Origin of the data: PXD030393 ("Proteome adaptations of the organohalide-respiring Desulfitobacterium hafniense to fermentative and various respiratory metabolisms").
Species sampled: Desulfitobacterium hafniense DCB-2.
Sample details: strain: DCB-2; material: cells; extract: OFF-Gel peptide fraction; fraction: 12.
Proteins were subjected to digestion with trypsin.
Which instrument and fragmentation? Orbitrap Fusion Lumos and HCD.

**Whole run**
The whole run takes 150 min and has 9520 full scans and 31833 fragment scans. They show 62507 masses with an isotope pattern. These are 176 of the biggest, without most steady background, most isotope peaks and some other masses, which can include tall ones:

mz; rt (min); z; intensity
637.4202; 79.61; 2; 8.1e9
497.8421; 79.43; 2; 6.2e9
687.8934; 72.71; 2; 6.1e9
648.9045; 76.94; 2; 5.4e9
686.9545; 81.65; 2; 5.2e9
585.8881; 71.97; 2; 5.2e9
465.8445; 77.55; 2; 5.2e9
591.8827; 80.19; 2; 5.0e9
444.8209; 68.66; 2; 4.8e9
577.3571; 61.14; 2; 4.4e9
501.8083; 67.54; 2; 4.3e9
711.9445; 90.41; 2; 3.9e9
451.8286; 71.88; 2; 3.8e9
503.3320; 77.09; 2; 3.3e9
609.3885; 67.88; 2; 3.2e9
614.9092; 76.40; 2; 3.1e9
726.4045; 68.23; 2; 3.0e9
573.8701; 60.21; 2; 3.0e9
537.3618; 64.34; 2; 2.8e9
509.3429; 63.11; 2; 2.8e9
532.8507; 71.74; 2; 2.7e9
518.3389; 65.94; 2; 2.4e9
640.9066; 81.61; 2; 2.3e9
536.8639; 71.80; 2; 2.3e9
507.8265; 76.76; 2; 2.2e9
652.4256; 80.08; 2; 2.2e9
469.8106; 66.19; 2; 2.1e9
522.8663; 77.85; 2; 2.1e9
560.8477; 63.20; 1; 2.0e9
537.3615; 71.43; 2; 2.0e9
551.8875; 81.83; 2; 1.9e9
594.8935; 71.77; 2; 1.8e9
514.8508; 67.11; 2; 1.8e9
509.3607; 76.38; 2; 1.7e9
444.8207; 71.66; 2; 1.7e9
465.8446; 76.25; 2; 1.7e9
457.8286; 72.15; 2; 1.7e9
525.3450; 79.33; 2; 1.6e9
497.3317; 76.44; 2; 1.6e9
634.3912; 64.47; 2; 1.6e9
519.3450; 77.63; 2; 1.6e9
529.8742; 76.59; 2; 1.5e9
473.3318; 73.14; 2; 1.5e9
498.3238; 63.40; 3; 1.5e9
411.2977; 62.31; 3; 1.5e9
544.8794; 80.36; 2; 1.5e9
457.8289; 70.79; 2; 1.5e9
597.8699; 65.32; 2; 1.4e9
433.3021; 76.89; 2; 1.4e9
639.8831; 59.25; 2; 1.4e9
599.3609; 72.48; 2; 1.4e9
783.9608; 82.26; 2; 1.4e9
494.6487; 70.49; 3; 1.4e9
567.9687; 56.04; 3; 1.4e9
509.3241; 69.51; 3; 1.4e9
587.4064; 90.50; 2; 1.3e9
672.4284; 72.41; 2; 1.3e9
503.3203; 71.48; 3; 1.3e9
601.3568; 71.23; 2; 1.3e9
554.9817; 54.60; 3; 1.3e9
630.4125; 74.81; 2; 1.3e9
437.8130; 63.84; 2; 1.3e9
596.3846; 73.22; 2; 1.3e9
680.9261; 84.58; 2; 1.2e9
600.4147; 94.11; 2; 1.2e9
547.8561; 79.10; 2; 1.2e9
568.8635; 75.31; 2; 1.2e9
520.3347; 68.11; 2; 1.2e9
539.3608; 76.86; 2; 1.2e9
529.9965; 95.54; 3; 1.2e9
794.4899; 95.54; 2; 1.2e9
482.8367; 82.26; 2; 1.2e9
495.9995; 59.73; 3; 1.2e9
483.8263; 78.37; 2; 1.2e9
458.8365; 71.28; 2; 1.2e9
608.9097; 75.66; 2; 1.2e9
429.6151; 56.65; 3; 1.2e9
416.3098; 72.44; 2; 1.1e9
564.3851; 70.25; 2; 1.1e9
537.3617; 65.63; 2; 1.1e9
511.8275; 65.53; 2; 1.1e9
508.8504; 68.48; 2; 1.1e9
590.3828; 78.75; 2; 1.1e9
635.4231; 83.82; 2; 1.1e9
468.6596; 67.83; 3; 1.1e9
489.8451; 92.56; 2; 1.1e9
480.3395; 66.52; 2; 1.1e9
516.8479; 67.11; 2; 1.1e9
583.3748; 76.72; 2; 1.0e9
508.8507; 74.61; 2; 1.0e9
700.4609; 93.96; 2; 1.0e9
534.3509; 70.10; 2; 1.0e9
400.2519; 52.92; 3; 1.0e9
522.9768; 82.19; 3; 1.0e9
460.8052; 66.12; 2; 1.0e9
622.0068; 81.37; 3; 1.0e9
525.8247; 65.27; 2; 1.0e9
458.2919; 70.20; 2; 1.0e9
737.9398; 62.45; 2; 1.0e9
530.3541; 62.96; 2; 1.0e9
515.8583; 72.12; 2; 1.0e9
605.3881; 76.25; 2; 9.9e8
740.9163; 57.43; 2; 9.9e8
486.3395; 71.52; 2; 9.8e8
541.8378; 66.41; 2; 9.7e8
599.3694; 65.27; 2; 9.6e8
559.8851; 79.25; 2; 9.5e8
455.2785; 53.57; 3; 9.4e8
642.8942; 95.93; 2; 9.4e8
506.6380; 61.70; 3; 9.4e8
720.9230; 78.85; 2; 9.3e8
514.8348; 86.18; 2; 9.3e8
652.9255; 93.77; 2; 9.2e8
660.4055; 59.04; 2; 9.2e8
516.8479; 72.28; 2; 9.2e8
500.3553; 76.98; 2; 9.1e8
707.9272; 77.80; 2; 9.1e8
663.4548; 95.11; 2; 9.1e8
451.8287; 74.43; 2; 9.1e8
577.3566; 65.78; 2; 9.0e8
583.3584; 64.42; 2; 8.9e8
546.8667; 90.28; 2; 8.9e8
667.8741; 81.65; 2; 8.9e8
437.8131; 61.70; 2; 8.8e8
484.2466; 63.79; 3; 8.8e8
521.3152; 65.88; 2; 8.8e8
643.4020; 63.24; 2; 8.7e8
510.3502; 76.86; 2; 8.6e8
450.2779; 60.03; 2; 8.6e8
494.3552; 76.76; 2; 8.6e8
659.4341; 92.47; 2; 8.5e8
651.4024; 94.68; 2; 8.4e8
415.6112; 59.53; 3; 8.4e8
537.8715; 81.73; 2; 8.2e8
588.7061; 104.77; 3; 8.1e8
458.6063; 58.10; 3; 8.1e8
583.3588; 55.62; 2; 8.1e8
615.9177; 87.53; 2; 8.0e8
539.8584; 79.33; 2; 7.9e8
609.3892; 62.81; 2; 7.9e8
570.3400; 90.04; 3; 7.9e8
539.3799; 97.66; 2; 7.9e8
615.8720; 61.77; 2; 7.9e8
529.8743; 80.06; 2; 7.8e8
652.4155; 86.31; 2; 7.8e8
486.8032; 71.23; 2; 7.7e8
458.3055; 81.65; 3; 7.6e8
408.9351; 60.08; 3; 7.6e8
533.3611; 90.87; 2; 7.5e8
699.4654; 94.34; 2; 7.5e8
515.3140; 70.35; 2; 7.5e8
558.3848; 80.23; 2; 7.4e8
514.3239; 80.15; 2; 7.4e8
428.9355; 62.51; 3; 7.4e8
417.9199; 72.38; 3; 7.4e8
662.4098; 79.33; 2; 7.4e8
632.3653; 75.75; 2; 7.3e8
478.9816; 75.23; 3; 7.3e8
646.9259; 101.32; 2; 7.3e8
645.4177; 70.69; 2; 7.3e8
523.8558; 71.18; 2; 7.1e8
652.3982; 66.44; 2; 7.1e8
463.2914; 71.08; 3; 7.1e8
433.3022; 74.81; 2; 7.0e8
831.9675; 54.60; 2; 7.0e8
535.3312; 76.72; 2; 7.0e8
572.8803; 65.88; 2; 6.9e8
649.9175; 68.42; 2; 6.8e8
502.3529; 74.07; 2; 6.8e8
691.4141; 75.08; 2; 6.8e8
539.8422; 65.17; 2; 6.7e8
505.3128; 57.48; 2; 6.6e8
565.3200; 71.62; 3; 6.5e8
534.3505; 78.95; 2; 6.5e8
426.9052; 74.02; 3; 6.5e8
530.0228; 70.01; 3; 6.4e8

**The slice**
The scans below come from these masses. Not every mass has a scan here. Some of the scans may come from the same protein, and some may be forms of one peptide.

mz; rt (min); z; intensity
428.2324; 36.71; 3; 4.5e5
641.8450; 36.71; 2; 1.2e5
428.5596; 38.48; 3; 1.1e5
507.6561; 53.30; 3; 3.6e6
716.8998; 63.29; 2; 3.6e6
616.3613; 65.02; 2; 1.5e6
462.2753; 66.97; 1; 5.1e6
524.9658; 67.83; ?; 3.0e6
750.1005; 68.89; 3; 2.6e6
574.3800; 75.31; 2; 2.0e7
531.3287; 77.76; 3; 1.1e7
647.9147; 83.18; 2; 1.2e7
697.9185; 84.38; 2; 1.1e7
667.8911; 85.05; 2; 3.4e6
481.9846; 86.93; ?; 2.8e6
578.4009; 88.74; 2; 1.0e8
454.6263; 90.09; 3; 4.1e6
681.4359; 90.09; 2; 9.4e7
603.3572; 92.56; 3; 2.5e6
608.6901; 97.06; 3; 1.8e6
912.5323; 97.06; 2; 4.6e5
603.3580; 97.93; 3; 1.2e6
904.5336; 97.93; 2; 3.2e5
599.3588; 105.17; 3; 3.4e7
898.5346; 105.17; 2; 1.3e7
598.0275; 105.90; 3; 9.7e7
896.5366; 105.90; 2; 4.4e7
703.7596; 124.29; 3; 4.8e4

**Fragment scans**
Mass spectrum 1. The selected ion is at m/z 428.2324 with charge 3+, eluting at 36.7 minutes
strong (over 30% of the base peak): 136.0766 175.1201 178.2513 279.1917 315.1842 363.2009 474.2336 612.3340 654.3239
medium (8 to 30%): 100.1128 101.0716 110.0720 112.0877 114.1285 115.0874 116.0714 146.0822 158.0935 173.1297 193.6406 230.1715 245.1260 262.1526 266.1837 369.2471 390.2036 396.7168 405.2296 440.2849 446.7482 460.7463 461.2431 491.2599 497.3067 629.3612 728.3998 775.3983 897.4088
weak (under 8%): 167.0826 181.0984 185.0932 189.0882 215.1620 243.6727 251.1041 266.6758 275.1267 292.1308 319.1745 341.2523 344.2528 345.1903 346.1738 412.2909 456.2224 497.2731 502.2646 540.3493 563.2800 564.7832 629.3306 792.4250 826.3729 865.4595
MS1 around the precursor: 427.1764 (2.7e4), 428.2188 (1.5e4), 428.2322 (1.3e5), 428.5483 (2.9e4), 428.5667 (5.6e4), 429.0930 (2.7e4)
Explained peaks: y1 (175.1201) | y2 (262.1526) | y3 (363.2009) | y4 (491.2599) | y5 (654.3239) | y7 (826.3729) | y8 (897.4088) | b1^2 (193.6406) | b4 (629.3612) | b4^2 (315.1842) | b5 (792.4250) | b5^2 (396.7168) | b6^2 (460.7463) | y1-NH3 (158.0935) | y2-NH3 (245.1260) | y3-H2O (345.1903) | y3-NH3 (346.1738) | y4-NH3 (474.2336) | b2-NH3 (440.2849) | b3-NH3 (497.3067) | b4-NH3 (612.3340) | b5-NH3 (775.3983) | b7-H2O^2 (502.2646) | int. TS (189.0882) | int. YQ (292.1308) | immonium Q (101.0716) | immonium R-NH3 (112.0877) | immonium Y (136.0766) | cleaved tag (230.1715)
Candidate peptides: {"(+229.16)-RAGDYQTSR": 0.99}
From: Extracellular solute-binding protein family 5 (Dhaf_3016, B8FZX8)

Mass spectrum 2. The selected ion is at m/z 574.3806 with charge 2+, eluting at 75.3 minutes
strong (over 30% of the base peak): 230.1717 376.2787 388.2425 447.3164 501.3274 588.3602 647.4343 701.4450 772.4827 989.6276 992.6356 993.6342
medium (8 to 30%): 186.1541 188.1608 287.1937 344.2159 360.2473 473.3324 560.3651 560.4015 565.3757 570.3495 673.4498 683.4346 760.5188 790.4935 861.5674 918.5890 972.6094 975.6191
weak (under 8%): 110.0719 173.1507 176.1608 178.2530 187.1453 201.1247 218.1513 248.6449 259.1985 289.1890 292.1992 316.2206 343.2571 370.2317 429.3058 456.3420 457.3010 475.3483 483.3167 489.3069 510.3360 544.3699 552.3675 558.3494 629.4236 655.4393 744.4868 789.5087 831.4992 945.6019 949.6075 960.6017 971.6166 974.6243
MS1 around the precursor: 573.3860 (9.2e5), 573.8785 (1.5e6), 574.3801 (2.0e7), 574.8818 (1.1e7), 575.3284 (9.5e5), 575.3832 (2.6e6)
Explained peaks: y1 (376.2787) | y2 (447.3164) | y3 (560.4015) | y4 (647.4343) | y5 (760.5188) | y6 (861.5674) | b1 (287.1937) | b2 (388.2425) | b3 (501.3274) | b4 (588.3602) | b5 (701.4450) | b6 (772.4827) | y2-H2O (429.3058) | y4-H2O (629.4236) | b2-H2O (370.2317) | b3-H2O (483.3167) | b4-H2O (570.3495) | b5-H2O (683.4346) | a1 (259.1985) | a2 (360.2473) | a3 (473.3324) | a4 (560.3651) | a5 (673.4498) | a6 (744.4868) | precursor-H2O^2 (565.3757) | int. LS (201.1247) | cleaved tag (230.1717)
Candidate peptides: {"(+229.16)-GTLSLAK(+229.16)": 0.99}
From: Sigma54 specific transcriptional regulator, Fis family (Dhaf_1900, B8FQQ1)

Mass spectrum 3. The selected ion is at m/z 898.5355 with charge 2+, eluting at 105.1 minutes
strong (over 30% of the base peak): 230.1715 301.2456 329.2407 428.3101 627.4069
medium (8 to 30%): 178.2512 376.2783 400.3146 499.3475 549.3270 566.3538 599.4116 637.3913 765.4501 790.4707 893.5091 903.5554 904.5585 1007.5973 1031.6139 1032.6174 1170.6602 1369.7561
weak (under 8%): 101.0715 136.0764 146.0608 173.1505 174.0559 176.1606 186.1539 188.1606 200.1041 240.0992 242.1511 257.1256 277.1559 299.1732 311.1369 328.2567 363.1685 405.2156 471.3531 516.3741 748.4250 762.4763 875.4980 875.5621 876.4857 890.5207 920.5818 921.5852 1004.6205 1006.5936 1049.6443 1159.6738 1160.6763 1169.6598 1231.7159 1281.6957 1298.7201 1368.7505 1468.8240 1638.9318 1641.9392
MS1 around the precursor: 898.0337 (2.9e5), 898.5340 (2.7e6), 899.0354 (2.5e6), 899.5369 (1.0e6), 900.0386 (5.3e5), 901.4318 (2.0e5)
Explained peaks: y1 (376.2783) | y2 (566.3538) | y3 (637.3913) | y4 (765.4501) | y5 (893.5091) | y6 (1006.5936) | y7 (1169.6598) | y9 (1368.7505) | b1 (329.2407) | b2 (428.3101) | b3 (499.3475) | b4 (627.4069) | b5 (790.4707) | b6 (903.5554) | b7 (1031.6139) | b8 (1159.6738) | y2-NH3 (549.3270) | y4-NH3 (748.4250) | y5-NH3 (876.4857) | a1 (301.2456) | a2 (400.3146) | a3 (471.3531) | a4 (599.4116) | a5 (762.4763) | a6 (875.5621) | int. AQ (200.1041) | int. LQ (242.1511) | int. QQ (257.1256) | int. YL (277.1559) | int. VAQ (299.1732) | int. AQY (363.1685) | int. QYL (405.2156) | immonium Q (101.0715) | immonium Y (136.0764) | cleaved tag (230.1715) | b6+i (904.5585)
Candidate peptides: {"(+229.16)-VVAQYLQQAW(+3.99)K(+229.16)": 0.90}
From: Extracellular solute-binding protein family 5 (Dhaf_3016, B8FZX8)

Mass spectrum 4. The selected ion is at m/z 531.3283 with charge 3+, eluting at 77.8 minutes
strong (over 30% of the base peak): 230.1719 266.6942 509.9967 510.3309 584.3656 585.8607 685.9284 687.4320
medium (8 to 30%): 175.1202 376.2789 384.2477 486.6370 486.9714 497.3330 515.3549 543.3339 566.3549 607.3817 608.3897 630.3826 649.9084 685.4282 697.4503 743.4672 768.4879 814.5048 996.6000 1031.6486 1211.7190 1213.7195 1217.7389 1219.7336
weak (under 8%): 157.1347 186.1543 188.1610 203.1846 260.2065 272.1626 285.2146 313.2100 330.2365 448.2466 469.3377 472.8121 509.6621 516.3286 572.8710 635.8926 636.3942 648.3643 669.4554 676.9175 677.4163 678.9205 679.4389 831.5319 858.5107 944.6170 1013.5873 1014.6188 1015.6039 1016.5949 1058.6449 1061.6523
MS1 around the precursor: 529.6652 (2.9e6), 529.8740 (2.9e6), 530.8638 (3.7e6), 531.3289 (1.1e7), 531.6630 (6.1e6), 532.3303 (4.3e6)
Explained peaks: y1 (376.2789) | y2^2 (266.6942) | y5 (831.5319) | y6 (944.6170) | y6^2 (472.8121) | y7 (1031.6486) | y7^2 (516.3286) | y8^2 (572.8710) | y9^2 (608.3897) | b2 (448.2466) | b4 (648.3643) | y2-NH3 (515.3549) | y3-NH3 (630.3826) | y4-NH3 (743.4672) | y5-NH3 (814.5048) | y7-NH3 (1014.6188) | b2-CH4SO (384.2477) | b3-CH4SO (497.3330) | b4-CH4SO (584.3656) | b5-CH4SO (697.4503) | b6-CH4SO (768.4879) | b8-CH4SO (996.6000) | precursor-CH4SO^3 (509.9967) | int. ALS (272.1626) | cleaved tag (230.1719) | precursor-CH4SO^3+i (510.3309)
Candidate peptides: {"(+229.16)-M(+15.99)ALSLAIDRK(+229.16)": 0.99}
From: Extracellular solute-binding protein family 5 (Dhaf_3016, B8FZX8)

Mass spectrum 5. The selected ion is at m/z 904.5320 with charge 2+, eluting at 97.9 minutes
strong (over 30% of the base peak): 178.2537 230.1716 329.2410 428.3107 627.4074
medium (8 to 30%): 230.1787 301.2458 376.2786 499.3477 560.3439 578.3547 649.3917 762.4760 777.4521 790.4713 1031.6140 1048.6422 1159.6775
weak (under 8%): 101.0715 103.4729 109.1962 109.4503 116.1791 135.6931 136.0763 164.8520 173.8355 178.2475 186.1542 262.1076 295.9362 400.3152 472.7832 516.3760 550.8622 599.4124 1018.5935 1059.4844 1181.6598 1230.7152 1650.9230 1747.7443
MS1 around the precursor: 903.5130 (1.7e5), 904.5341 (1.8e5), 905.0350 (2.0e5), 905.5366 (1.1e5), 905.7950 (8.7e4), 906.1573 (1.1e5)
Compared with scan 3, the neutral mass is about 11.99 Da heavier. Shared peaks include scan 3's b1, b2, b3, b4, b5, b7, b8 and y1. Moved by the same mass: that scan's y2 to 578.3547, y3 to 649.3917, y4 to 777.4521, y6 to 1018.5935, y7 to 1181.6598.
Explained peaks: y1 (376.2786) | y2 (578.3547) | y3 (649.3917) | y4 (777.4521) | y6 (1018.5935) | y7 (1181.6598) | b1 (329.2410) | b2 (428.3107) | b3 (499.3477) | b4 (627.4074) | b5 (790.4713) | b7 (1031.6140) | b8 (1159.6775) | b9 (1230.7152) | y2-H2O (560.3439) | a1 (301.2458) | a2 (400.3152) | a4 (599.4124) | a5 (762.4760) | immonium Q (101.0715) | immonium Y (136.0763) | cleaved tag (230.1716)
Candidate peptides: {"(+229.16)-VVAQYLQQAW(+15.99)K(+229.16)": 0.90}
From: Extracellular solute-binding protein family 5 (Dhaf_3016, B8FZX8)

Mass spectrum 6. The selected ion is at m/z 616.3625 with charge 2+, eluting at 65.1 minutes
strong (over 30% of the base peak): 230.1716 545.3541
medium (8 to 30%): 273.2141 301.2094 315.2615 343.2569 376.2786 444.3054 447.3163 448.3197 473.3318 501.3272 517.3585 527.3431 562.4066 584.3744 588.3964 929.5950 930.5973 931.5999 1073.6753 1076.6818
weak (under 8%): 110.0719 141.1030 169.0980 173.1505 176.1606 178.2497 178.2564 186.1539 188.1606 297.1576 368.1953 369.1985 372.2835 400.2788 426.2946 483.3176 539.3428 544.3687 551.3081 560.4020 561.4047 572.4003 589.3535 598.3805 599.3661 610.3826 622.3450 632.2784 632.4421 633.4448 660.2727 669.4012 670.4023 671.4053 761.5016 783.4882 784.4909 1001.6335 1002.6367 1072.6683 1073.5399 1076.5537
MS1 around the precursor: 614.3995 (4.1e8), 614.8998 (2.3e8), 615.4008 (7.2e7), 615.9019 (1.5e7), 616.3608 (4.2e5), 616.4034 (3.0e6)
Explained peaks: y1 (376.2786) | y2 (539.3428) | y3 (610.3826) | b1 (301.2094) | b3 (551.3081) | b4 (622.3450) | a1 (273.2141) | cleaved tag (230.1716)
Candidate peptides: {"(+229.16)-ASYAAYK(+229.16)": 0.50}
From: Extracellular solute-binding protein family 5 (Dhaf_3016, B8FZX8), if the peptide is right

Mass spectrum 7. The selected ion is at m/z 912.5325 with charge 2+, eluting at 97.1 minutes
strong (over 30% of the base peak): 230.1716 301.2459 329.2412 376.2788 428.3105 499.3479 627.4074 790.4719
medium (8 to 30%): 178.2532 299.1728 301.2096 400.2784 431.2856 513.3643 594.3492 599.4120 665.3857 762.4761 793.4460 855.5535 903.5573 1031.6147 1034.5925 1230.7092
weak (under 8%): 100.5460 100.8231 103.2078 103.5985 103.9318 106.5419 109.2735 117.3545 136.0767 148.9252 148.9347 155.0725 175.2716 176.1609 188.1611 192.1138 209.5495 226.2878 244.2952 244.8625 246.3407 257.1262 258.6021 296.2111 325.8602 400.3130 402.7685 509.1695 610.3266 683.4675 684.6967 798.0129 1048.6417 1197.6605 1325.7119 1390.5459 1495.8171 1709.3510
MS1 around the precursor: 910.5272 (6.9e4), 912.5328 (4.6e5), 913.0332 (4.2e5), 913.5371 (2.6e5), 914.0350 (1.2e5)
Against scan 5, the neutral mass is about 16.00 Da heavier. Shared peaks include scan 5's b1, b2, b3, b4, b5, b7, b9 and y1. Shifted by that mass: scan 5's y2 to 594.3492, y3 to 665.3857, y4 to 793.4460, y6 to 1034.5925, y7 to 1197.6605.
Explained peaks: y1 (376.2788) | y2 (594.3492) | y3 (665.3857) | y4 (793.4460) | y6 (1034.5925) | y7 (1197.6605) | y8 (1325.7119) | y10 (1495.8171) | b1 (329.2412) | b2 (428.3105) | b3 (499.3479) | b4 (627.4074) | b5 (790.4719) | b6 (903.5573) | b7 (1031.6147) | b9 (1230.7092) | a1 (301.2459) | a2 (400.3130) | a4 (599.4120) | a5 (762.4761) | int. QQ (257.1262) | int. VAQ (299.1728) | immonium Y (136.0767) | cleaved tag (230.1716)
Candidate peptides: {"(+229.16)-VVAQYLQQAW(+31.99)K(+229.16)": 0.90}
From: Extracellular solute-binding protein family 5 (Dhaf_3016, B8FZX8)

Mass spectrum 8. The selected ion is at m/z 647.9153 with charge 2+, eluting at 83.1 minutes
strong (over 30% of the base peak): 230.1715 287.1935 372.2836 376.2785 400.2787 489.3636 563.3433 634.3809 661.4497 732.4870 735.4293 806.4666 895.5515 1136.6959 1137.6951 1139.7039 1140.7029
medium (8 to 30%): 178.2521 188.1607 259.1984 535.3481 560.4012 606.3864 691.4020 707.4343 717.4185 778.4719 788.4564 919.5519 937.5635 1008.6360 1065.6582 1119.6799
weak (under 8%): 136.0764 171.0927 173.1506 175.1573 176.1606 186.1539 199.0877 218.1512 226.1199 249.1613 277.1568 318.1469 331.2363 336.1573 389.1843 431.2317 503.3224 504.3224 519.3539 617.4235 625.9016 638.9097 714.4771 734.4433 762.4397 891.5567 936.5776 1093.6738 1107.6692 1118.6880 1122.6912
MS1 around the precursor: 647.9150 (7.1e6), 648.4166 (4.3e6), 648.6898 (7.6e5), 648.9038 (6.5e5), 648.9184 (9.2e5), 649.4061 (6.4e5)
Explained peaks: y1 (376.2785) | y2 (489.3636) | y3 (560.4012) | y4 (661.4497) | y5 (732.4870) | y6 (895.5515) | y7 (1008.6360) | b1 (287.1935) | b2 (400.2787) | b3 (563.3433) | b4 (634.3809) | b5 (735.4293) | b6 (806.4666) | b7 (919.5519) | y5-H2O (714.4771) | b5-H2O (717.4185) | b6-H2O (788.4564) | a1 (259.1984) | a2 (372.2836) | a3 (535.3481) | a4 (606.3864) | a5 (707.4343) | a6 (778.4719) | a7 (891.5567) | precursor-H2O^2 (638.9097) | int. LY-CO (249.1613) | int. LY (277.1568) | int. YAT-H2O (318.1469) | int. YAT (336.1573) | immonium Y (136.0764) | cleaved tag (230.1715)
Candidate peptides: {"(+229.16)-GLYATALK(+229.16)": 0.99}
From: 2-hydroxyglutaryl-CoA dehydratase D-component (Dhaf_4399, B8FVK2)

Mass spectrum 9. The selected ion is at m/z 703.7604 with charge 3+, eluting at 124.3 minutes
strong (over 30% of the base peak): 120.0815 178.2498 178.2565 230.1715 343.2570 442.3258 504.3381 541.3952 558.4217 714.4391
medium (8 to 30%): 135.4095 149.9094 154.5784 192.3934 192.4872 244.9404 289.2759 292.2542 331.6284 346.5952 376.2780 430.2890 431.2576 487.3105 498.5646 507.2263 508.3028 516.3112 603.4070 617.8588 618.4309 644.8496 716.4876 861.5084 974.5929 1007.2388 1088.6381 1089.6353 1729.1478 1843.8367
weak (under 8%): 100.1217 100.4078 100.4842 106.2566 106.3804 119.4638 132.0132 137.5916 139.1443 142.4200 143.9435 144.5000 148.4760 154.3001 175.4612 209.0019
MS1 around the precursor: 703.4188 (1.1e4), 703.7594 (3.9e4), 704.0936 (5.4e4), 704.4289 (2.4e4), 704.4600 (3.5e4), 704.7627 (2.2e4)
Explained peaks: y1 (376.2780) | y2 (504.3381) | y3 (603.4070) | y4 (716.4876) | b2 (430.2890) | b3 (487.3105) | b5 (714.4391) | b6 (861.5084) | b7 (974.5929) | b9 (1088.6381) | immonium F (120.0815) | cleaved tag (230.1715) | b9+i (1089.6353)
Candidate peptides: {"(+229.16)-TVGINFLGGFSALVQK(+229.16)": 0.99}
From: UPF0210 protein Dhaf_1127 (Dhaf_1127, B8FZW3)

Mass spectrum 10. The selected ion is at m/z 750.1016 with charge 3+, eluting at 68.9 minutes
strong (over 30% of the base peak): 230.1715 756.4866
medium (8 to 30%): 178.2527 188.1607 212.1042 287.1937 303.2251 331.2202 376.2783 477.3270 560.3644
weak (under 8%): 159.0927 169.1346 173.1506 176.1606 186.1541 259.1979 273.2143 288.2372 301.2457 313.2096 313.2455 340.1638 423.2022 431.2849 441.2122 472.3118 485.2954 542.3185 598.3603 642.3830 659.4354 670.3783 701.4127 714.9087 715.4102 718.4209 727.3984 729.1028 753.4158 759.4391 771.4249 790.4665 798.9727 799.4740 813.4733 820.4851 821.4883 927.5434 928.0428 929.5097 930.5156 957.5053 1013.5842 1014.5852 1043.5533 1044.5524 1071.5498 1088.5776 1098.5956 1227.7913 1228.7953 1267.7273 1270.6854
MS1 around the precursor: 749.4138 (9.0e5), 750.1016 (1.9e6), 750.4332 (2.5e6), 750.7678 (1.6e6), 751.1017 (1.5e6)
Explained peaks: y1 (376.2783) | y2 (477.3270) | y5 (820.4851) | b1 (331.2202) | b3 (542.3185) | b4 (670.3783) | b5 (771.4249) | b6 (957.5053) | b7 (1071.5498) | b8^2 (714.9087) | y3-CH4SO (560.3644) | y4-CH4SO (659.4354) | y5-CH4SO (756.4866) | y7-CH4SO (1227.7913) | b5-H2O (753.4158) | a1 (303.2251) | a4 (642.3830) | a6 (929.5097) | a7 (1043.5533) | int. PNQ (340.1638) | int. PNQT (441.2122) | int. TWNK(+229.16) (759.4391) | immonium W (159.0927) | cleaved tag (230.1715) | b8^2+i (715.4102) | a6+i (930.5156) | a7+i (1044.5524) | y7-CH4SO+i (1228.7953)
Candidate peptides: {"(+229.16)-TPNQTWNK(+229.16)PVM(+15.99)TK(+229.16)": 0.99}
From: Sigma54 specific transcriptional regulator, Fis family (Dhaf_1900, B8FQQ1)

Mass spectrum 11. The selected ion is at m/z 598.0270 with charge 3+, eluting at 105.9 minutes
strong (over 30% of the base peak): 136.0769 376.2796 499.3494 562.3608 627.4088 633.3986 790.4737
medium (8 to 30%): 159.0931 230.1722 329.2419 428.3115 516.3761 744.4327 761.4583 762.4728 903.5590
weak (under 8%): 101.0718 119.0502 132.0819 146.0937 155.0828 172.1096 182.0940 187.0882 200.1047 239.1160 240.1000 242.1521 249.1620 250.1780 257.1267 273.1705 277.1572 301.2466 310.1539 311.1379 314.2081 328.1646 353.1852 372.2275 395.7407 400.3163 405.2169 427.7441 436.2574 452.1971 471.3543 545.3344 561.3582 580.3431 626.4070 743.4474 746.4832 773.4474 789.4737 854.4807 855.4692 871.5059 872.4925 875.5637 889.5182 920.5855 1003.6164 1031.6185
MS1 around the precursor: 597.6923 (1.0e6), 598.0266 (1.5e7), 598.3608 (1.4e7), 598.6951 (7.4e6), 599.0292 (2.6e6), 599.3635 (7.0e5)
Relative to scan 3, the neutral mass is about 4.00 Da lighter. Recurring here: scan 3's b1, b2, b3, b4, b5, b6, b7 and y1. Moved by the same mass: scan 3's y2 to 562.3608, y3 to 633.3986, y4 to 761.4583, y5 to 889.5182.
Explained peaks: y1 (376.2796) | y2 (562.3608) | y3 (633.3986) | y4 (761.4583) | y5 (889.5182) | b1 (329.2419) | b2 (428.3115) | b3 (499.3494) | b4 (627.4088) | b5 (790.4737) | b6 (903.5590) | b7 (1031.6185) | y2-NH3 (545.3344) | y2-NH3^2 (273.1705) | y4-H2O (743.4474) | y4-NH3 (744.4327) | y5-NH3 (872.4925) | b5-NH3 (773.4474) | a1 (301.2466) | a2 (400.3163) | a3 (471.3543) | a6 (875.5637) | int. AQ-CO (172.1096) | int. AQ (200.1047) | int. LQ (242.1521) | int. YL-CO (249.1620) | int. QQ (257.1267) | int. YL (277.1572) | int. QQA (328.1646) | int. QYL (405.2169) | immonium Q (101.0718) | immonium Y (136.0769) | immonium W (159.0931) | cleaved tag (230.1722)
Candidate peptides: {"(+229.16)-VVAQYLQQAWK(+229.16)": 0.99}
From: Extracellular solute-binding protein family 5 (Dhaf_3016, B8FZX8)

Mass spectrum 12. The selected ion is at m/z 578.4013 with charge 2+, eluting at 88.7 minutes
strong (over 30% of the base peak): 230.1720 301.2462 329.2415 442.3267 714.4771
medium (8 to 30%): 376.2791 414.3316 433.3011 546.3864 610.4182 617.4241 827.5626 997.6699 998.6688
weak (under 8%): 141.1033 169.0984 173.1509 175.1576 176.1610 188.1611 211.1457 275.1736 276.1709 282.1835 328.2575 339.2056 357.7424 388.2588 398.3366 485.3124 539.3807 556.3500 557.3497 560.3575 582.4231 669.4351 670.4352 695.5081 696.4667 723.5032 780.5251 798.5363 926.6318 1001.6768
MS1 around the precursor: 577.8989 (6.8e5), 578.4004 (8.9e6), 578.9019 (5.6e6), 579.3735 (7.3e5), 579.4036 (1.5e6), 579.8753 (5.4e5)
Explained peaks: y1 (376.2791) | y2 (433.3011) | y3 (546.3864) | y4 (617.4241) | y5 (714.4771) | y5^2 (357.7424) | y6 (827.5626) | b1 (329.2415) | b2 (442.3267) | b3 (539.3807) | b4 (610.4182) | b5 (723.5032) | b6 (780.5251) | a1 (301.2462) | a2 (414.3316) | a4 (582.4231) | a5 (695.5081) | int. PA-CO (141.1033) | int. PA (169.0984) | int. IP (211.1457) | int. IPA (282.1835) | int. PAIG (339.2056) | cleaved tag (230.1720)
Candidate peptides: {"(+229.16)-VIPAIGK(+229.16)": 0.99}
From: UPF0210 protein Dhaf_1127 (Dhaf_1127, B8FZW3)

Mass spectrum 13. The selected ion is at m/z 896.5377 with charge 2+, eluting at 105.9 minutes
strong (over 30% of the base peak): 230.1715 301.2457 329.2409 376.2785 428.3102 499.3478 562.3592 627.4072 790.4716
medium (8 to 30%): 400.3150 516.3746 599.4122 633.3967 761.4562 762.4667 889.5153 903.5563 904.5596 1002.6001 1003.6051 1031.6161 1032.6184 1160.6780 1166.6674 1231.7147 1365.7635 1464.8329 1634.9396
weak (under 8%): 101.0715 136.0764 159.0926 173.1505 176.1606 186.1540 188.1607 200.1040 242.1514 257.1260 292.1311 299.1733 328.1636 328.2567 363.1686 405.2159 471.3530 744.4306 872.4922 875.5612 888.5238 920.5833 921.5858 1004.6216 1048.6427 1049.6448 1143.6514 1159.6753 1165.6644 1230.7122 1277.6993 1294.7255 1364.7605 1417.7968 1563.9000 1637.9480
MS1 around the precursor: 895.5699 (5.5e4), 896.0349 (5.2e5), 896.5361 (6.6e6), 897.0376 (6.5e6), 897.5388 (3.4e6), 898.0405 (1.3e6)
The same neutral mass as scan 11, at another charge and at about the same time. The peaks in common include that scan's b5, b6, b7, y1, y2, y3, y4 and y5.
Explained peaks: y1 (376.2785) | y2 (562.3592) | y3 (633.3967) | y4 (761.4562) | y5 (889.5153) | y6 (1002.6001) | y7 (1165.6644) | y9 (1364.7605) | b1 (329.2409) | b2 (428.3102) | b3 (499.3478) | b4 (627.4072) | b5 (790.4716) | b6 (903.5563) | b7 (1031.6161) | b8 (1159.6753) | b9 (1230.7122) | y4-NH3 (744.4306) | y5-NH3 (872.4922) | a1 (301.2457) | a2 (400.3150) | a3 (471.3530) | a4 (599.4122) | a6 (875.5612) | int. AQ (200.1040) | int. LQ (242.1514) | int. QQ (257.1260) | int. QY (292.1311) | int. VAQ (299.1733) | int. QQA (328.1636) | int. AQY (363.1686) | int. QYL (405.2159) | immonium Q (101.0715) | immonium Y (136.0764) | immonium W (159.0926) | cleaved tag (230.1715) | b7+i (1032.6184)
Candidate peptides: {"(+229.16)-VVAQYLQQAWK(+229.16)": 0.99}
From: Extracellular solute-binding protein family 5 (Dhaf_3016, B8FZX8)

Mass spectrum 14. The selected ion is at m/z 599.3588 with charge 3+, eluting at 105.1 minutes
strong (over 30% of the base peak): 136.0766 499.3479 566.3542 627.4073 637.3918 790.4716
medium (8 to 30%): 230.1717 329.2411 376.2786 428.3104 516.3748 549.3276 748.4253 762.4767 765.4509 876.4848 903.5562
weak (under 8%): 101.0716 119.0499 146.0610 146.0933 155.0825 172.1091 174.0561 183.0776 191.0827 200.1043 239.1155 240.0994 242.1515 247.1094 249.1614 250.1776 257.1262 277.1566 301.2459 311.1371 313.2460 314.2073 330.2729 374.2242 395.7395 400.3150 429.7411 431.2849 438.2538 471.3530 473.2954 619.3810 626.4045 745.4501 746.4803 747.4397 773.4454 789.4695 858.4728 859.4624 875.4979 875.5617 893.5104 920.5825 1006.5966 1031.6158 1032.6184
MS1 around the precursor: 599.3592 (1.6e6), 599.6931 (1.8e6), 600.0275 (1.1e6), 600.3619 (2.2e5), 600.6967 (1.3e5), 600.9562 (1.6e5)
The same neutral mass as scan 3, at another charge and at about the same time. The peaks in common include that scan's b6, b7, y1, y2, y3, y4, y5 and y6.
Explained peaks: y1 (376.2786) | y2 (566.3542) | y3 (637.3918) | y4 (765.4509) | y5 (893.5104) | y6 (1006.5966) | b1 (329.2411) | b2 (428.3104) | b3 (499.3479) | b4 (627.4073) | b5 (790.4716) | b6 (903.5562) | b7 (1031.6158) | y2-NH3 (549.3276) | y3-H2O (619.3810) | y4-H2O (747.4397) | y4-NH3 (748.4253) | y5-NH3 (876.4848) | b5-NH3 (773.4454) | a1 (301.2459) | a2 (400.3150) | a3 (471.3530) | a5 (762.4767) | a6 (875.5617) | int. AQ-CO (172.1091) | int. AQ (200.1043) | int. LQ (242.1515) | int. YL-CO (249.1614) | int. QQ (257.1262) | int. YL (277.1566) | immonium Q (101.0716) | immonium Y (136.0766) | cleaved tag (230.1717) | b7+i (1032.6184)
Candidate peptides: {"(+229.16)-VVAQYLQQAW(+3.99)K(+229.16)": 0.90}
From: Extracellular solute-binding protein family 5 (Dhaf_3016, B8FZX8)

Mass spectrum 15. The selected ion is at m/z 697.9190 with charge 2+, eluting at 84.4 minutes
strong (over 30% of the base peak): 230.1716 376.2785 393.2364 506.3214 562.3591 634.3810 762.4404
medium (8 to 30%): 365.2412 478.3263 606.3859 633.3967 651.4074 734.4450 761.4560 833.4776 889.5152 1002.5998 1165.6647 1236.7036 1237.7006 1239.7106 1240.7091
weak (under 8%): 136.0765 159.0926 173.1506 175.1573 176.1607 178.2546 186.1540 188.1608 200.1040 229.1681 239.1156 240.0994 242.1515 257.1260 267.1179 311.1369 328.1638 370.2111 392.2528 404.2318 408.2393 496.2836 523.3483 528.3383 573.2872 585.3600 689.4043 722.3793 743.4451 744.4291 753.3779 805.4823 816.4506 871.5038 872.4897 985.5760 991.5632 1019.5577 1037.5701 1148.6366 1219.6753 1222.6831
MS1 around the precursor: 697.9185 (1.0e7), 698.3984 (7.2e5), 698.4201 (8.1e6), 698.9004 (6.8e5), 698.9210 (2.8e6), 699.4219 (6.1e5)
Relative to scan 11, this peptide measures about 397.24 Da lighter. Shared peaks include scan 11's y1, y2, y3, y4 and y5. Shifted by that mass: scan 11's b5 to 393.2364 (b1 here), b6 to 506.3214 (b2 here), b7 to 634.3810 (b3 here).
Explained peaks: y1 (376.2785) | y2 (562.3591) | y3 (633.3967) | y4 (761.4560) | y5 (889.5152) | y6 (1002.5998) | b1 (393.2364) | b2 (506.3214) | b3 (634.3810) | b4 (762.4404) | b5 (833.4776) | b6 (1019.5577) | y4-H2O (743.4451) | y5-NH3 (872.4897) | y6-NH3 (985.5760) | b4-H2O (744.4291) | b5-NH3 (816.4506) | a1 (365.2412) | a2 (478.3263) | a3 (606.3859) | a4 (734.4450) | a5 (805.4823) | a6 (991.5632) | precursor-NH3^2 (689.4043) | int. QA (200.1040) | int. LQ (242.1515) | int. QQ (257.1260) | int. QQA (328.1638) | int. LQQ (370.2111) | immonium Y (136.0765) | immonium W (159.0926) | cleaved tag (230.1716)
Candidate peptides: {"(+229.16)-YLQQAWK(+229.16)": 0.99}
From: Extracellular solute-binding protein family 5 (Dhaf_3016, B8FZX8)

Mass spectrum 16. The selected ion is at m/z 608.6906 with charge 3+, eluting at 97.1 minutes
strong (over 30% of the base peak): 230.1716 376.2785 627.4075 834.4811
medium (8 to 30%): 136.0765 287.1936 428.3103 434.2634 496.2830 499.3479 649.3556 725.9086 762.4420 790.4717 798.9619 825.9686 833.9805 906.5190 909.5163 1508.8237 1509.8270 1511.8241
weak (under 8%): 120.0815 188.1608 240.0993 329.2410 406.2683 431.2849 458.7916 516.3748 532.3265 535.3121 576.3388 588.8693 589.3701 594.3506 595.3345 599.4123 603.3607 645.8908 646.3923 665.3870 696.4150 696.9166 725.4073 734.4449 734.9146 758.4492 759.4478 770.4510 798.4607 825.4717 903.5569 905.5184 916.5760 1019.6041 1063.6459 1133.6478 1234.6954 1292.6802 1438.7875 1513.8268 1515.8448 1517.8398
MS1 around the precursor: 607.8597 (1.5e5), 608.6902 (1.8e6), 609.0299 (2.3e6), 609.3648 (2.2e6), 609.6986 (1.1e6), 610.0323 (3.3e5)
Same neutral mass as scan 7, in a different charge state and at about the same time. Recurring here: that scan's b2, b3, b4, b5, b6, y1, y2 and y3.
Explained peaks: y1 (376.2785) | y2 (594.3506) | y3 (665.3870) | b1 (329.2410) | b2 (428.3103) | b3 (499.3479) | b4 (627.4075) | b5 (790.4717) | b6 (903.5569) | y2-H2O (576.3388) | a4 (599.4123) | immonium Y (136.0765) | cleaved tag (230.1716)
Candidate peptides: {"(+229.16)-VVAQYLQQAW(+31.99)K(+229.16)": 0.90}
From: Extracellular solute-binding protein family 5 (Dhaf_3016, B8FZX8)

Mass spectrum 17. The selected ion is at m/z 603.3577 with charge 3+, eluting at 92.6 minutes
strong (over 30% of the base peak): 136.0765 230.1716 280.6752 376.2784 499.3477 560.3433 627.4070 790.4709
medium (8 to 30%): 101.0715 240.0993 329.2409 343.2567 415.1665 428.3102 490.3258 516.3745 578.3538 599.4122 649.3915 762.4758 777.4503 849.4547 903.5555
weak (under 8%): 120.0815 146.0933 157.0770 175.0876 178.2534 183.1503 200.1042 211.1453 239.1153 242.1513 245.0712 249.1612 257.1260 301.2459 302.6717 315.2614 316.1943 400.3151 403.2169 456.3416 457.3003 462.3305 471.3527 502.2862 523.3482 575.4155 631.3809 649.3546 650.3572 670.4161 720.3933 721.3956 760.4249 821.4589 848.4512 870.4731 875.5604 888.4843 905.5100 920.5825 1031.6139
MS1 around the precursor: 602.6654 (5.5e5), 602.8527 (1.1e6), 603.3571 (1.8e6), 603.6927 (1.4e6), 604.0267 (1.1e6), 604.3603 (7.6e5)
The same neutral mass as scan 5, at another charge, but 5 min earlier. The peaks in common include that scan's b3, b4, b5, b7, y1, y2, y3 and y4.
Explained peaks: y1 (376.2784) | y2 (578.3538) | y3 (649.3915) | y4 (777.4503) | y5 (905.5100) | b1 (329.2409) | b2 (428.3102) | b3 (499.3477) | b4 (627.4070) | b5 (790.4709) | b6 (903.5555) | b7 (1031.6139) | y2-H2O (560.3433) | y3-H2O (631.3809) | y4-NH3 (760.4249) | y5-NH3 (888.4843) | a1 (301.2459) | a2 (400.3151) | a3 (471.3527) | a4 (599.4122) | a5 (762.4758) | a6 (875.5604) | int. AQ (200.1042) | int. LQ (242.1513) | int. QQ (257.1260) | immonium Q (101.0715) | immonium Y (136.0765) | cleaved tag (230.1716)
Candidate peptides: {"(+229.16)-VVAQYLQQAW(+15.99)K(+229.16)": 0.90}
From: Extracellular solute-binding protein family 5 (Dhaf_3016, B8FZX8)

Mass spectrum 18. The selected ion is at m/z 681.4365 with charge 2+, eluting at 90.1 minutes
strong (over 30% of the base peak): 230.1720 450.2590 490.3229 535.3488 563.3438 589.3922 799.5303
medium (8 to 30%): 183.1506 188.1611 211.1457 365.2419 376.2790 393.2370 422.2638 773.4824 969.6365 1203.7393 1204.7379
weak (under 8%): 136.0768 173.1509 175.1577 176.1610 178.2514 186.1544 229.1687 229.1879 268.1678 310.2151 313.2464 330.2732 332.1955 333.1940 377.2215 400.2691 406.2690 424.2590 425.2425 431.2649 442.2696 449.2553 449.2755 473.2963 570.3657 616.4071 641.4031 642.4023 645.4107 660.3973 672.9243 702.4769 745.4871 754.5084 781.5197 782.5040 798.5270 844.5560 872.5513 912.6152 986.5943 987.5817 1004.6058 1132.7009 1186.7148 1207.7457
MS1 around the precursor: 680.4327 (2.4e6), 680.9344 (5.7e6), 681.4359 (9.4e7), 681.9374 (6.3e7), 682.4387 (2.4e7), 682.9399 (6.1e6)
Explained peaks: y1 (376.2790) | y2 (490.3229) | y3 (589.3922) | y4 (702.4769) | y5 (799.5303) | y5^2 (400.2691) | y6 (912.6152) | y7 (969.6365) | b1 (393.2370) | b2 (450.2590) | b3 (563.3438) | b4 (660.3973) | b5 (773.4824) | b6 (872.5513) | b7 (986.5943) | y2-NH3 (473.2963) | y5-NH3 (782.5040) | a1 (365.2419) | a2 (422.2638) | a3 (535.3488) | a5 (745.4871) | a6 (844.5560) | precursor-NH3^2 (672.9243) | int. IP-CO (183.1506) | int. IP (211.1457) | int. GIP (268.1678) | int. PIV (310.2151) | int. PIVN (424.2590) | immonium Y (136.0768) | cleaved tag (230.1720)
Candidate peptides: {"(+229.16)-YGIPIVNK(+229.16)": 0.99}
From: UPF0210 protein Dhaf_1127 (Dhaf_1127, B8FZW3)

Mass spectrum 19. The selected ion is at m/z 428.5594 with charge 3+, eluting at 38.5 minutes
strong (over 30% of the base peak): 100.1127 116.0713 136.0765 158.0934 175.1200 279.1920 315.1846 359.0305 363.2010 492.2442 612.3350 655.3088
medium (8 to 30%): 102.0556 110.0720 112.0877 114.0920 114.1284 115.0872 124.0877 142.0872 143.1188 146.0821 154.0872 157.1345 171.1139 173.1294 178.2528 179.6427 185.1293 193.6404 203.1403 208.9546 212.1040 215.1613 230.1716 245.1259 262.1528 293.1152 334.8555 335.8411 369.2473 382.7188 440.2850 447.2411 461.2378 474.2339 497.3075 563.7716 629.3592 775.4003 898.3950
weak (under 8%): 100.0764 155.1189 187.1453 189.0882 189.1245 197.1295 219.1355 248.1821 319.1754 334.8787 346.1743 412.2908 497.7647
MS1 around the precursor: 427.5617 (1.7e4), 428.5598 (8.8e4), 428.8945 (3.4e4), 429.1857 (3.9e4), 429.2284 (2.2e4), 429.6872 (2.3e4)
Relative to scan 1, this peptide measures about 0.98 Da heavier. The peaks in common include scan 1's b1^2, b4, b4^2, y1, y2 and y3. Shifted by that mass, divided by the ion's charge: that scan's b6^2 to 461.2378, y4 to 492.2442, y5 to 655.3088, y8 to 898.3950.
Explained peaks: y1 (175.1200) | y2 (262.1528) | y3 (363.2010) | y4 (492.2442) | y5 (655.3088) | y8 (898.3950) | b1^2 (193.6404) | b4 (629.3592) | b4^2 (315.1846) | b6^2 (461.2378) | y1-NH3 (158.0934) | y2-NH3 (245.1259) | y3-NH3 (346.1743) | y4-H2O (474.2339) | b2-NH3 (440.2850) | b3-NH3 (497.3075) | b4-NH3 (612.3350) | b5-NH3 (775.4003) | int. TS (189.0882) | int. YQ(+0.98) (293.1152) | immonium R-NH3 (112.0877) | immonium Y (136.0765) | cleaved tag (230.1716)
Candidate peptides: {"(+229.16)-RAGDYQ(+0.98)TSR": 0.99}
From: Extracellular solute-binding protein family 5 (Dhaf_3016, B8FZX8)

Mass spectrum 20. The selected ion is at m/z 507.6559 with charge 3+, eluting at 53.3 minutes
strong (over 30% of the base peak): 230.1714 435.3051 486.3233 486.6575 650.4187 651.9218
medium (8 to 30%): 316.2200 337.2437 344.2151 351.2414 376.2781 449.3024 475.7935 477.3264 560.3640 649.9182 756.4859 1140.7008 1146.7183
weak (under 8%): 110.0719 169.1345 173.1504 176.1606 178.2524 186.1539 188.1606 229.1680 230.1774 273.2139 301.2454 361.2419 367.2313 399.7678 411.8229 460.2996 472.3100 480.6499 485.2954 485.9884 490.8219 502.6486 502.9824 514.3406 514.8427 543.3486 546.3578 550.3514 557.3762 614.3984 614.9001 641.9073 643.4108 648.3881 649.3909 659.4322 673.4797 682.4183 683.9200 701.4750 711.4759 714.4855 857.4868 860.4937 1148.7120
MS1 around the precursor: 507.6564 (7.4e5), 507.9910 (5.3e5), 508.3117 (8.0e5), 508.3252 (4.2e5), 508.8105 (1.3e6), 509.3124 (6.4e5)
Compared with scan 10, the neutral mass is about 727.34 Da lighter. The peaks in common include scan 10's y1 and y2. Moved by the same mass, divided by the ion's charge: that scan's b7 to 344.2151 (b1 here), b8^2 to 351.2414 (b2^2 here).
Explained peaks: y1 (376.2781) | y2 (477.3264) | b1 (344.2151) | b2 (701.4750) | b2^2 (351.2414) | b3^2 (399.7678) | b4^2 (449.3024) | y2-NH3 (460.2996) | y3-CH4SO (560.3640) | y4-CH4SO (659.4322) | y5-CH4SO (756.4859) | a1 (316.2200) | a2 (673.4797) | precursor-CH4SO^3 (486.3233) | cleaved tag (230.1714) | precursor-CH4SO^3+i (486.6575)
Candidate peptides: {"(+229.16)-NK(+229.16)PVM(+15.99)TK(+229.16)": 0.80}
From: Sigma54 specific transcriptional regulator, Fis family (Dhaf_1900, B8FQQ1), if the peptide is right

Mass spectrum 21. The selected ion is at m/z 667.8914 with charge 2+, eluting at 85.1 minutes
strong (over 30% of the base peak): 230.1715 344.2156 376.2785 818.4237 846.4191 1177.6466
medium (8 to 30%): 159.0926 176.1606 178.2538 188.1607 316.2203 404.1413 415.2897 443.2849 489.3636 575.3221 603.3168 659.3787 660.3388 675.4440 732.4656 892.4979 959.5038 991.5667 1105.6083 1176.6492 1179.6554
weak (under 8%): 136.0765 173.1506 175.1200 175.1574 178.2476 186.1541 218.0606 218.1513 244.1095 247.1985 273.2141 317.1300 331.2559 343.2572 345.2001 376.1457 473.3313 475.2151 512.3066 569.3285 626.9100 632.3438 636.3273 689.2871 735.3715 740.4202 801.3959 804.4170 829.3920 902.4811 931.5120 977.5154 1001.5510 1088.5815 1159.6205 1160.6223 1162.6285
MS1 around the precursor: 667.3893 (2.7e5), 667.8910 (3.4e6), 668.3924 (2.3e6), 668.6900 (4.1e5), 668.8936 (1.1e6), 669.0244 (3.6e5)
Explained peaks: y1 (376.2785) | y2 (489.3636) | y3 (675.4440) | y4 (732.4656) | y5 (892.4979) | y6 (991.5667) | b1 (344.2156) | b2 (443.2849) | b3 (603.3168) | b4 (660.3388) | b5 (846.4191) | b6 (959.5038) | b5-NH3 (829.3920) | a1 (316.2203) | a2 (415.2897) | a3 (575.3221) | a4 (632.3438) | a5 (818.4237) | a6 (931.5120) | precursor-NH3^2 (659.3787) | int. C(+57.02)G (218.0606) | int. GW (244.1095) | int. VC(+57.02)G (317.1300) | int. C(+57.02)GW (404.1413) | immonium W (159.0926) | cleaved tag (230.1715)
Candidate peptides: {"(+229.16)-NVC(+57.02)GWIK(+229.16)": 0.99}
From: 2-hydroxyglutaryl-CoA dehydratase D-component (Dhaf_4399, B8FVK2)

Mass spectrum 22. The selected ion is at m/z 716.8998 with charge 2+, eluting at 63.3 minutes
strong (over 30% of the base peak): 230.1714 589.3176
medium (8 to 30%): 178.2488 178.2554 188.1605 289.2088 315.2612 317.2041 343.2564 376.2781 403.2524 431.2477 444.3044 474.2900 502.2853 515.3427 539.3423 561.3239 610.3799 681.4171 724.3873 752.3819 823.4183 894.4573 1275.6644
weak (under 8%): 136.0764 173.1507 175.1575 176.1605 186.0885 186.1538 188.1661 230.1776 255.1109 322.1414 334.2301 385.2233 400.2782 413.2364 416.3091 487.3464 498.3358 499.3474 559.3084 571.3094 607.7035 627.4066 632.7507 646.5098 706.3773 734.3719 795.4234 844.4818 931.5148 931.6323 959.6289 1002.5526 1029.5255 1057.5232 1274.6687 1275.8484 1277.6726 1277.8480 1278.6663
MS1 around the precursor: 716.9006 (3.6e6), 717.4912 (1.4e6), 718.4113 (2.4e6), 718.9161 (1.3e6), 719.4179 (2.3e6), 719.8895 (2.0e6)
Explained peaks: y1 (376.2781) | y2 (539.3423) | y3 (610.3799) | y4 (681.4171) | y5 (844.4818) | y6 (931.5148) | y7 (1002.5526) | b1 (317.2041) | b2 (431.2477) | b3 (502.2853) | b4 (589.3176) | b5 (752.3819) | b6 (823.4183) | b7 (894.4573) | b8 (1057.5232) | b2-H2O (413.2364) | b4-H2O (571.3094) | b5-H2O (734.3719) | a1 (289.2088) | a2 (403.2524) | a3 (474.2900) | a4 (561.3239) | a5 (724.3873) | a6 (795.4234) | a8 (1029.5255) | int. NA (186.0885) | int. ASY (322.1414) | immonium Y (136.0764) | cleaved tag (230.1714)
Candidate peptides: {"(+229.16)-SNASYAAYK(+229.16)": 0.99}
From: Extracellular solute-binding protein family 5 (Dhaf_3016, B8FZX8)

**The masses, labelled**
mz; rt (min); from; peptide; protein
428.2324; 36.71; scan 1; (+229.16)-RAGDYQTSR; Extracellular solute-binding protein family 5 (B8FZX8)
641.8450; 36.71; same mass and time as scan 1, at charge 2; (+229.16)-RAGDYQTSR; Extracellular solute-binding protein family 5 (B8FZX8)
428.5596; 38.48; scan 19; (+229.16)-RAGDYQ(+0.98)TSR; Extracellular solute-binding protein family 5 (B8FZX8)
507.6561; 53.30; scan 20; (+229.16)-NK(+229.16)PVM(+15.99)TK(+229.16) (uncertain); Sigma54 specific transcriptional regulator, Fis family (B8FQQ1), if the peptide is right
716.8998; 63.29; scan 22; (+229.16)-SNASYAAYK(+229.16); Extracellular solute-binding protein family 5 (B8FZX8)
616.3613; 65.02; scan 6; (+229.16)-ASYAAYK(+229.16) (uncertain); Extracellular solute-binding protein family 5 (B8FZX8), if the peptide is right
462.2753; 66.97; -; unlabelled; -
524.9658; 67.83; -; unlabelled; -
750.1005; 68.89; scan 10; (+229.16)-TPNQTWNK(+229.16)PVM(+15.99)TK(+229.16); Sigma54 specific transcriptional regulator, Fis family (B8FQQ1)
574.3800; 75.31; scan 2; (+229.16)-GTLSLAK(+229.16); Sigma54 specific transcriptional regulator, Fis family (B8FQQ1)
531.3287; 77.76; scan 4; (+229.16)-M(+15.99)ALSLAIDRK(+229.16); Extracellular solute-binding protein family 5 (B8FZX8)
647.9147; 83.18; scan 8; (+229.16)-GLYATALK(+229.16); 2-hydroxyglutaryl-CoA dehydratase D-component (B8FVK2)
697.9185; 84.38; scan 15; (+229.16)-YLQQAWK(+229.16); Extracellular solute-binding protein family 5 (B8FZX8)
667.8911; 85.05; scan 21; (+229.16)-NVC(+57.02)GWIK(+229.16); 2-hydroxyglutaryl-CoA dehydratase D-component (B8FVK2)
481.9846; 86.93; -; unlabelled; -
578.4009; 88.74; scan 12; (+229.16)-VIPAIGK(+229.16); UPF0210 protein Dhaf_1127 (B8FZW3)
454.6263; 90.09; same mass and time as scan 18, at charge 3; (+229.16)-YGIPIVNK(+229.16); UPF0210 protein Dhaf_1127 (B8FZW3)
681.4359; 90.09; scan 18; (+229.16)-YGIPIVNK(+229.16); UPF0210 protein Dhaf_1127 (B8FZW3)
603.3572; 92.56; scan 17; (+229.16)-VVAQYLQQAW(+15.99)K(+229.16); Extracellular solute-binding protein family 5 (B8FZX8)
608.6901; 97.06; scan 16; (+229.16)-VVAQYLQQAW(+31.99)K(+229.16); Extracellular solute-binding protein family 5 (B8FZX8)
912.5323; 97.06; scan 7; (+229.16)-VVAQYLQQAW(+31.99)K(+229.16); Extracellular solute-binding protein family 5 (B8FZX8)
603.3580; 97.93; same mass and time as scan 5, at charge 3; (+229.16)-VVAQYLQQAW(+15.99)K(+229.16); Extracellular solute-binding protein family 5 (B8FZX8)
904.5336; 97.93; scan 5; (+229.16)-VVAQYLQQAW(+15.99)K(+229.16); Extracellular solute-binding protein family 5 (B8FZX8)
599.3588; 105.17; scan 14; (+229.16)-VVAQYLQQAW(+3.99)K(+229.16); Extracellular solute-binding protein family 5 (B8FZX8)
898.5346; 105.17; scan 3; (+229.16)-VVAQYLQQAW(+3.99)K(+229.16); Extracellular solute-binding protein family 5 (B8FZX8)
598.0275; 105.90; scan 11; (+229.16)-VVAQYLQQAWK(+229.16); Extracellular solute-binding protein family 5 (B8FZX8)
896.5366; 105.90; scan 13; (+229.16)-VVAQYLQQAWK(+229.16); Extracellular solute-binding protein family 5 (B8FZX8)
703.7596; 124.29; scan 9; (+229.16)-TVGINFLGGFSALVQK(+229.16); UPF0210 protein Dhaf_1127 (B8FZW3)

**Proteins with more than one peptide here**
- Scans 1, 3, 4, 5, 7, 11, 13, 14, 15, 16, 17, 19 and 22: 5 peptides of Extracellular solute-binding protein family 5 (Dhaf_3016, B8FZX8). These scans cover residues 253-261, 312-321, 404-414 and 435-443 of its 545 residues. Scan 6 may belong here too.
- Scans 2 and 10: 2 peptides of Sigma54 specific transcriptional regulator, Fis family (Dhaf_1900, B8FQQ1). These scans cover residues 11-23 and 409-415 of its 717 residues. Scan 20 may belong here too.
- Scans 8 and 21: 2 peptides of 2-hydroxyglutaryl-CoA dehydratase D-component (Dhaf_4399, B8FVK2). These scans cover residues 51-65 of its 335 residues.
- Scans 9, 12 and 18: 3 peptides of UPF0210 protein Dhaf_1127 (Dhaf_1127, B8FZW3). These scans cover residues 70-77, 109-124 and 405-411 of its 455 residues.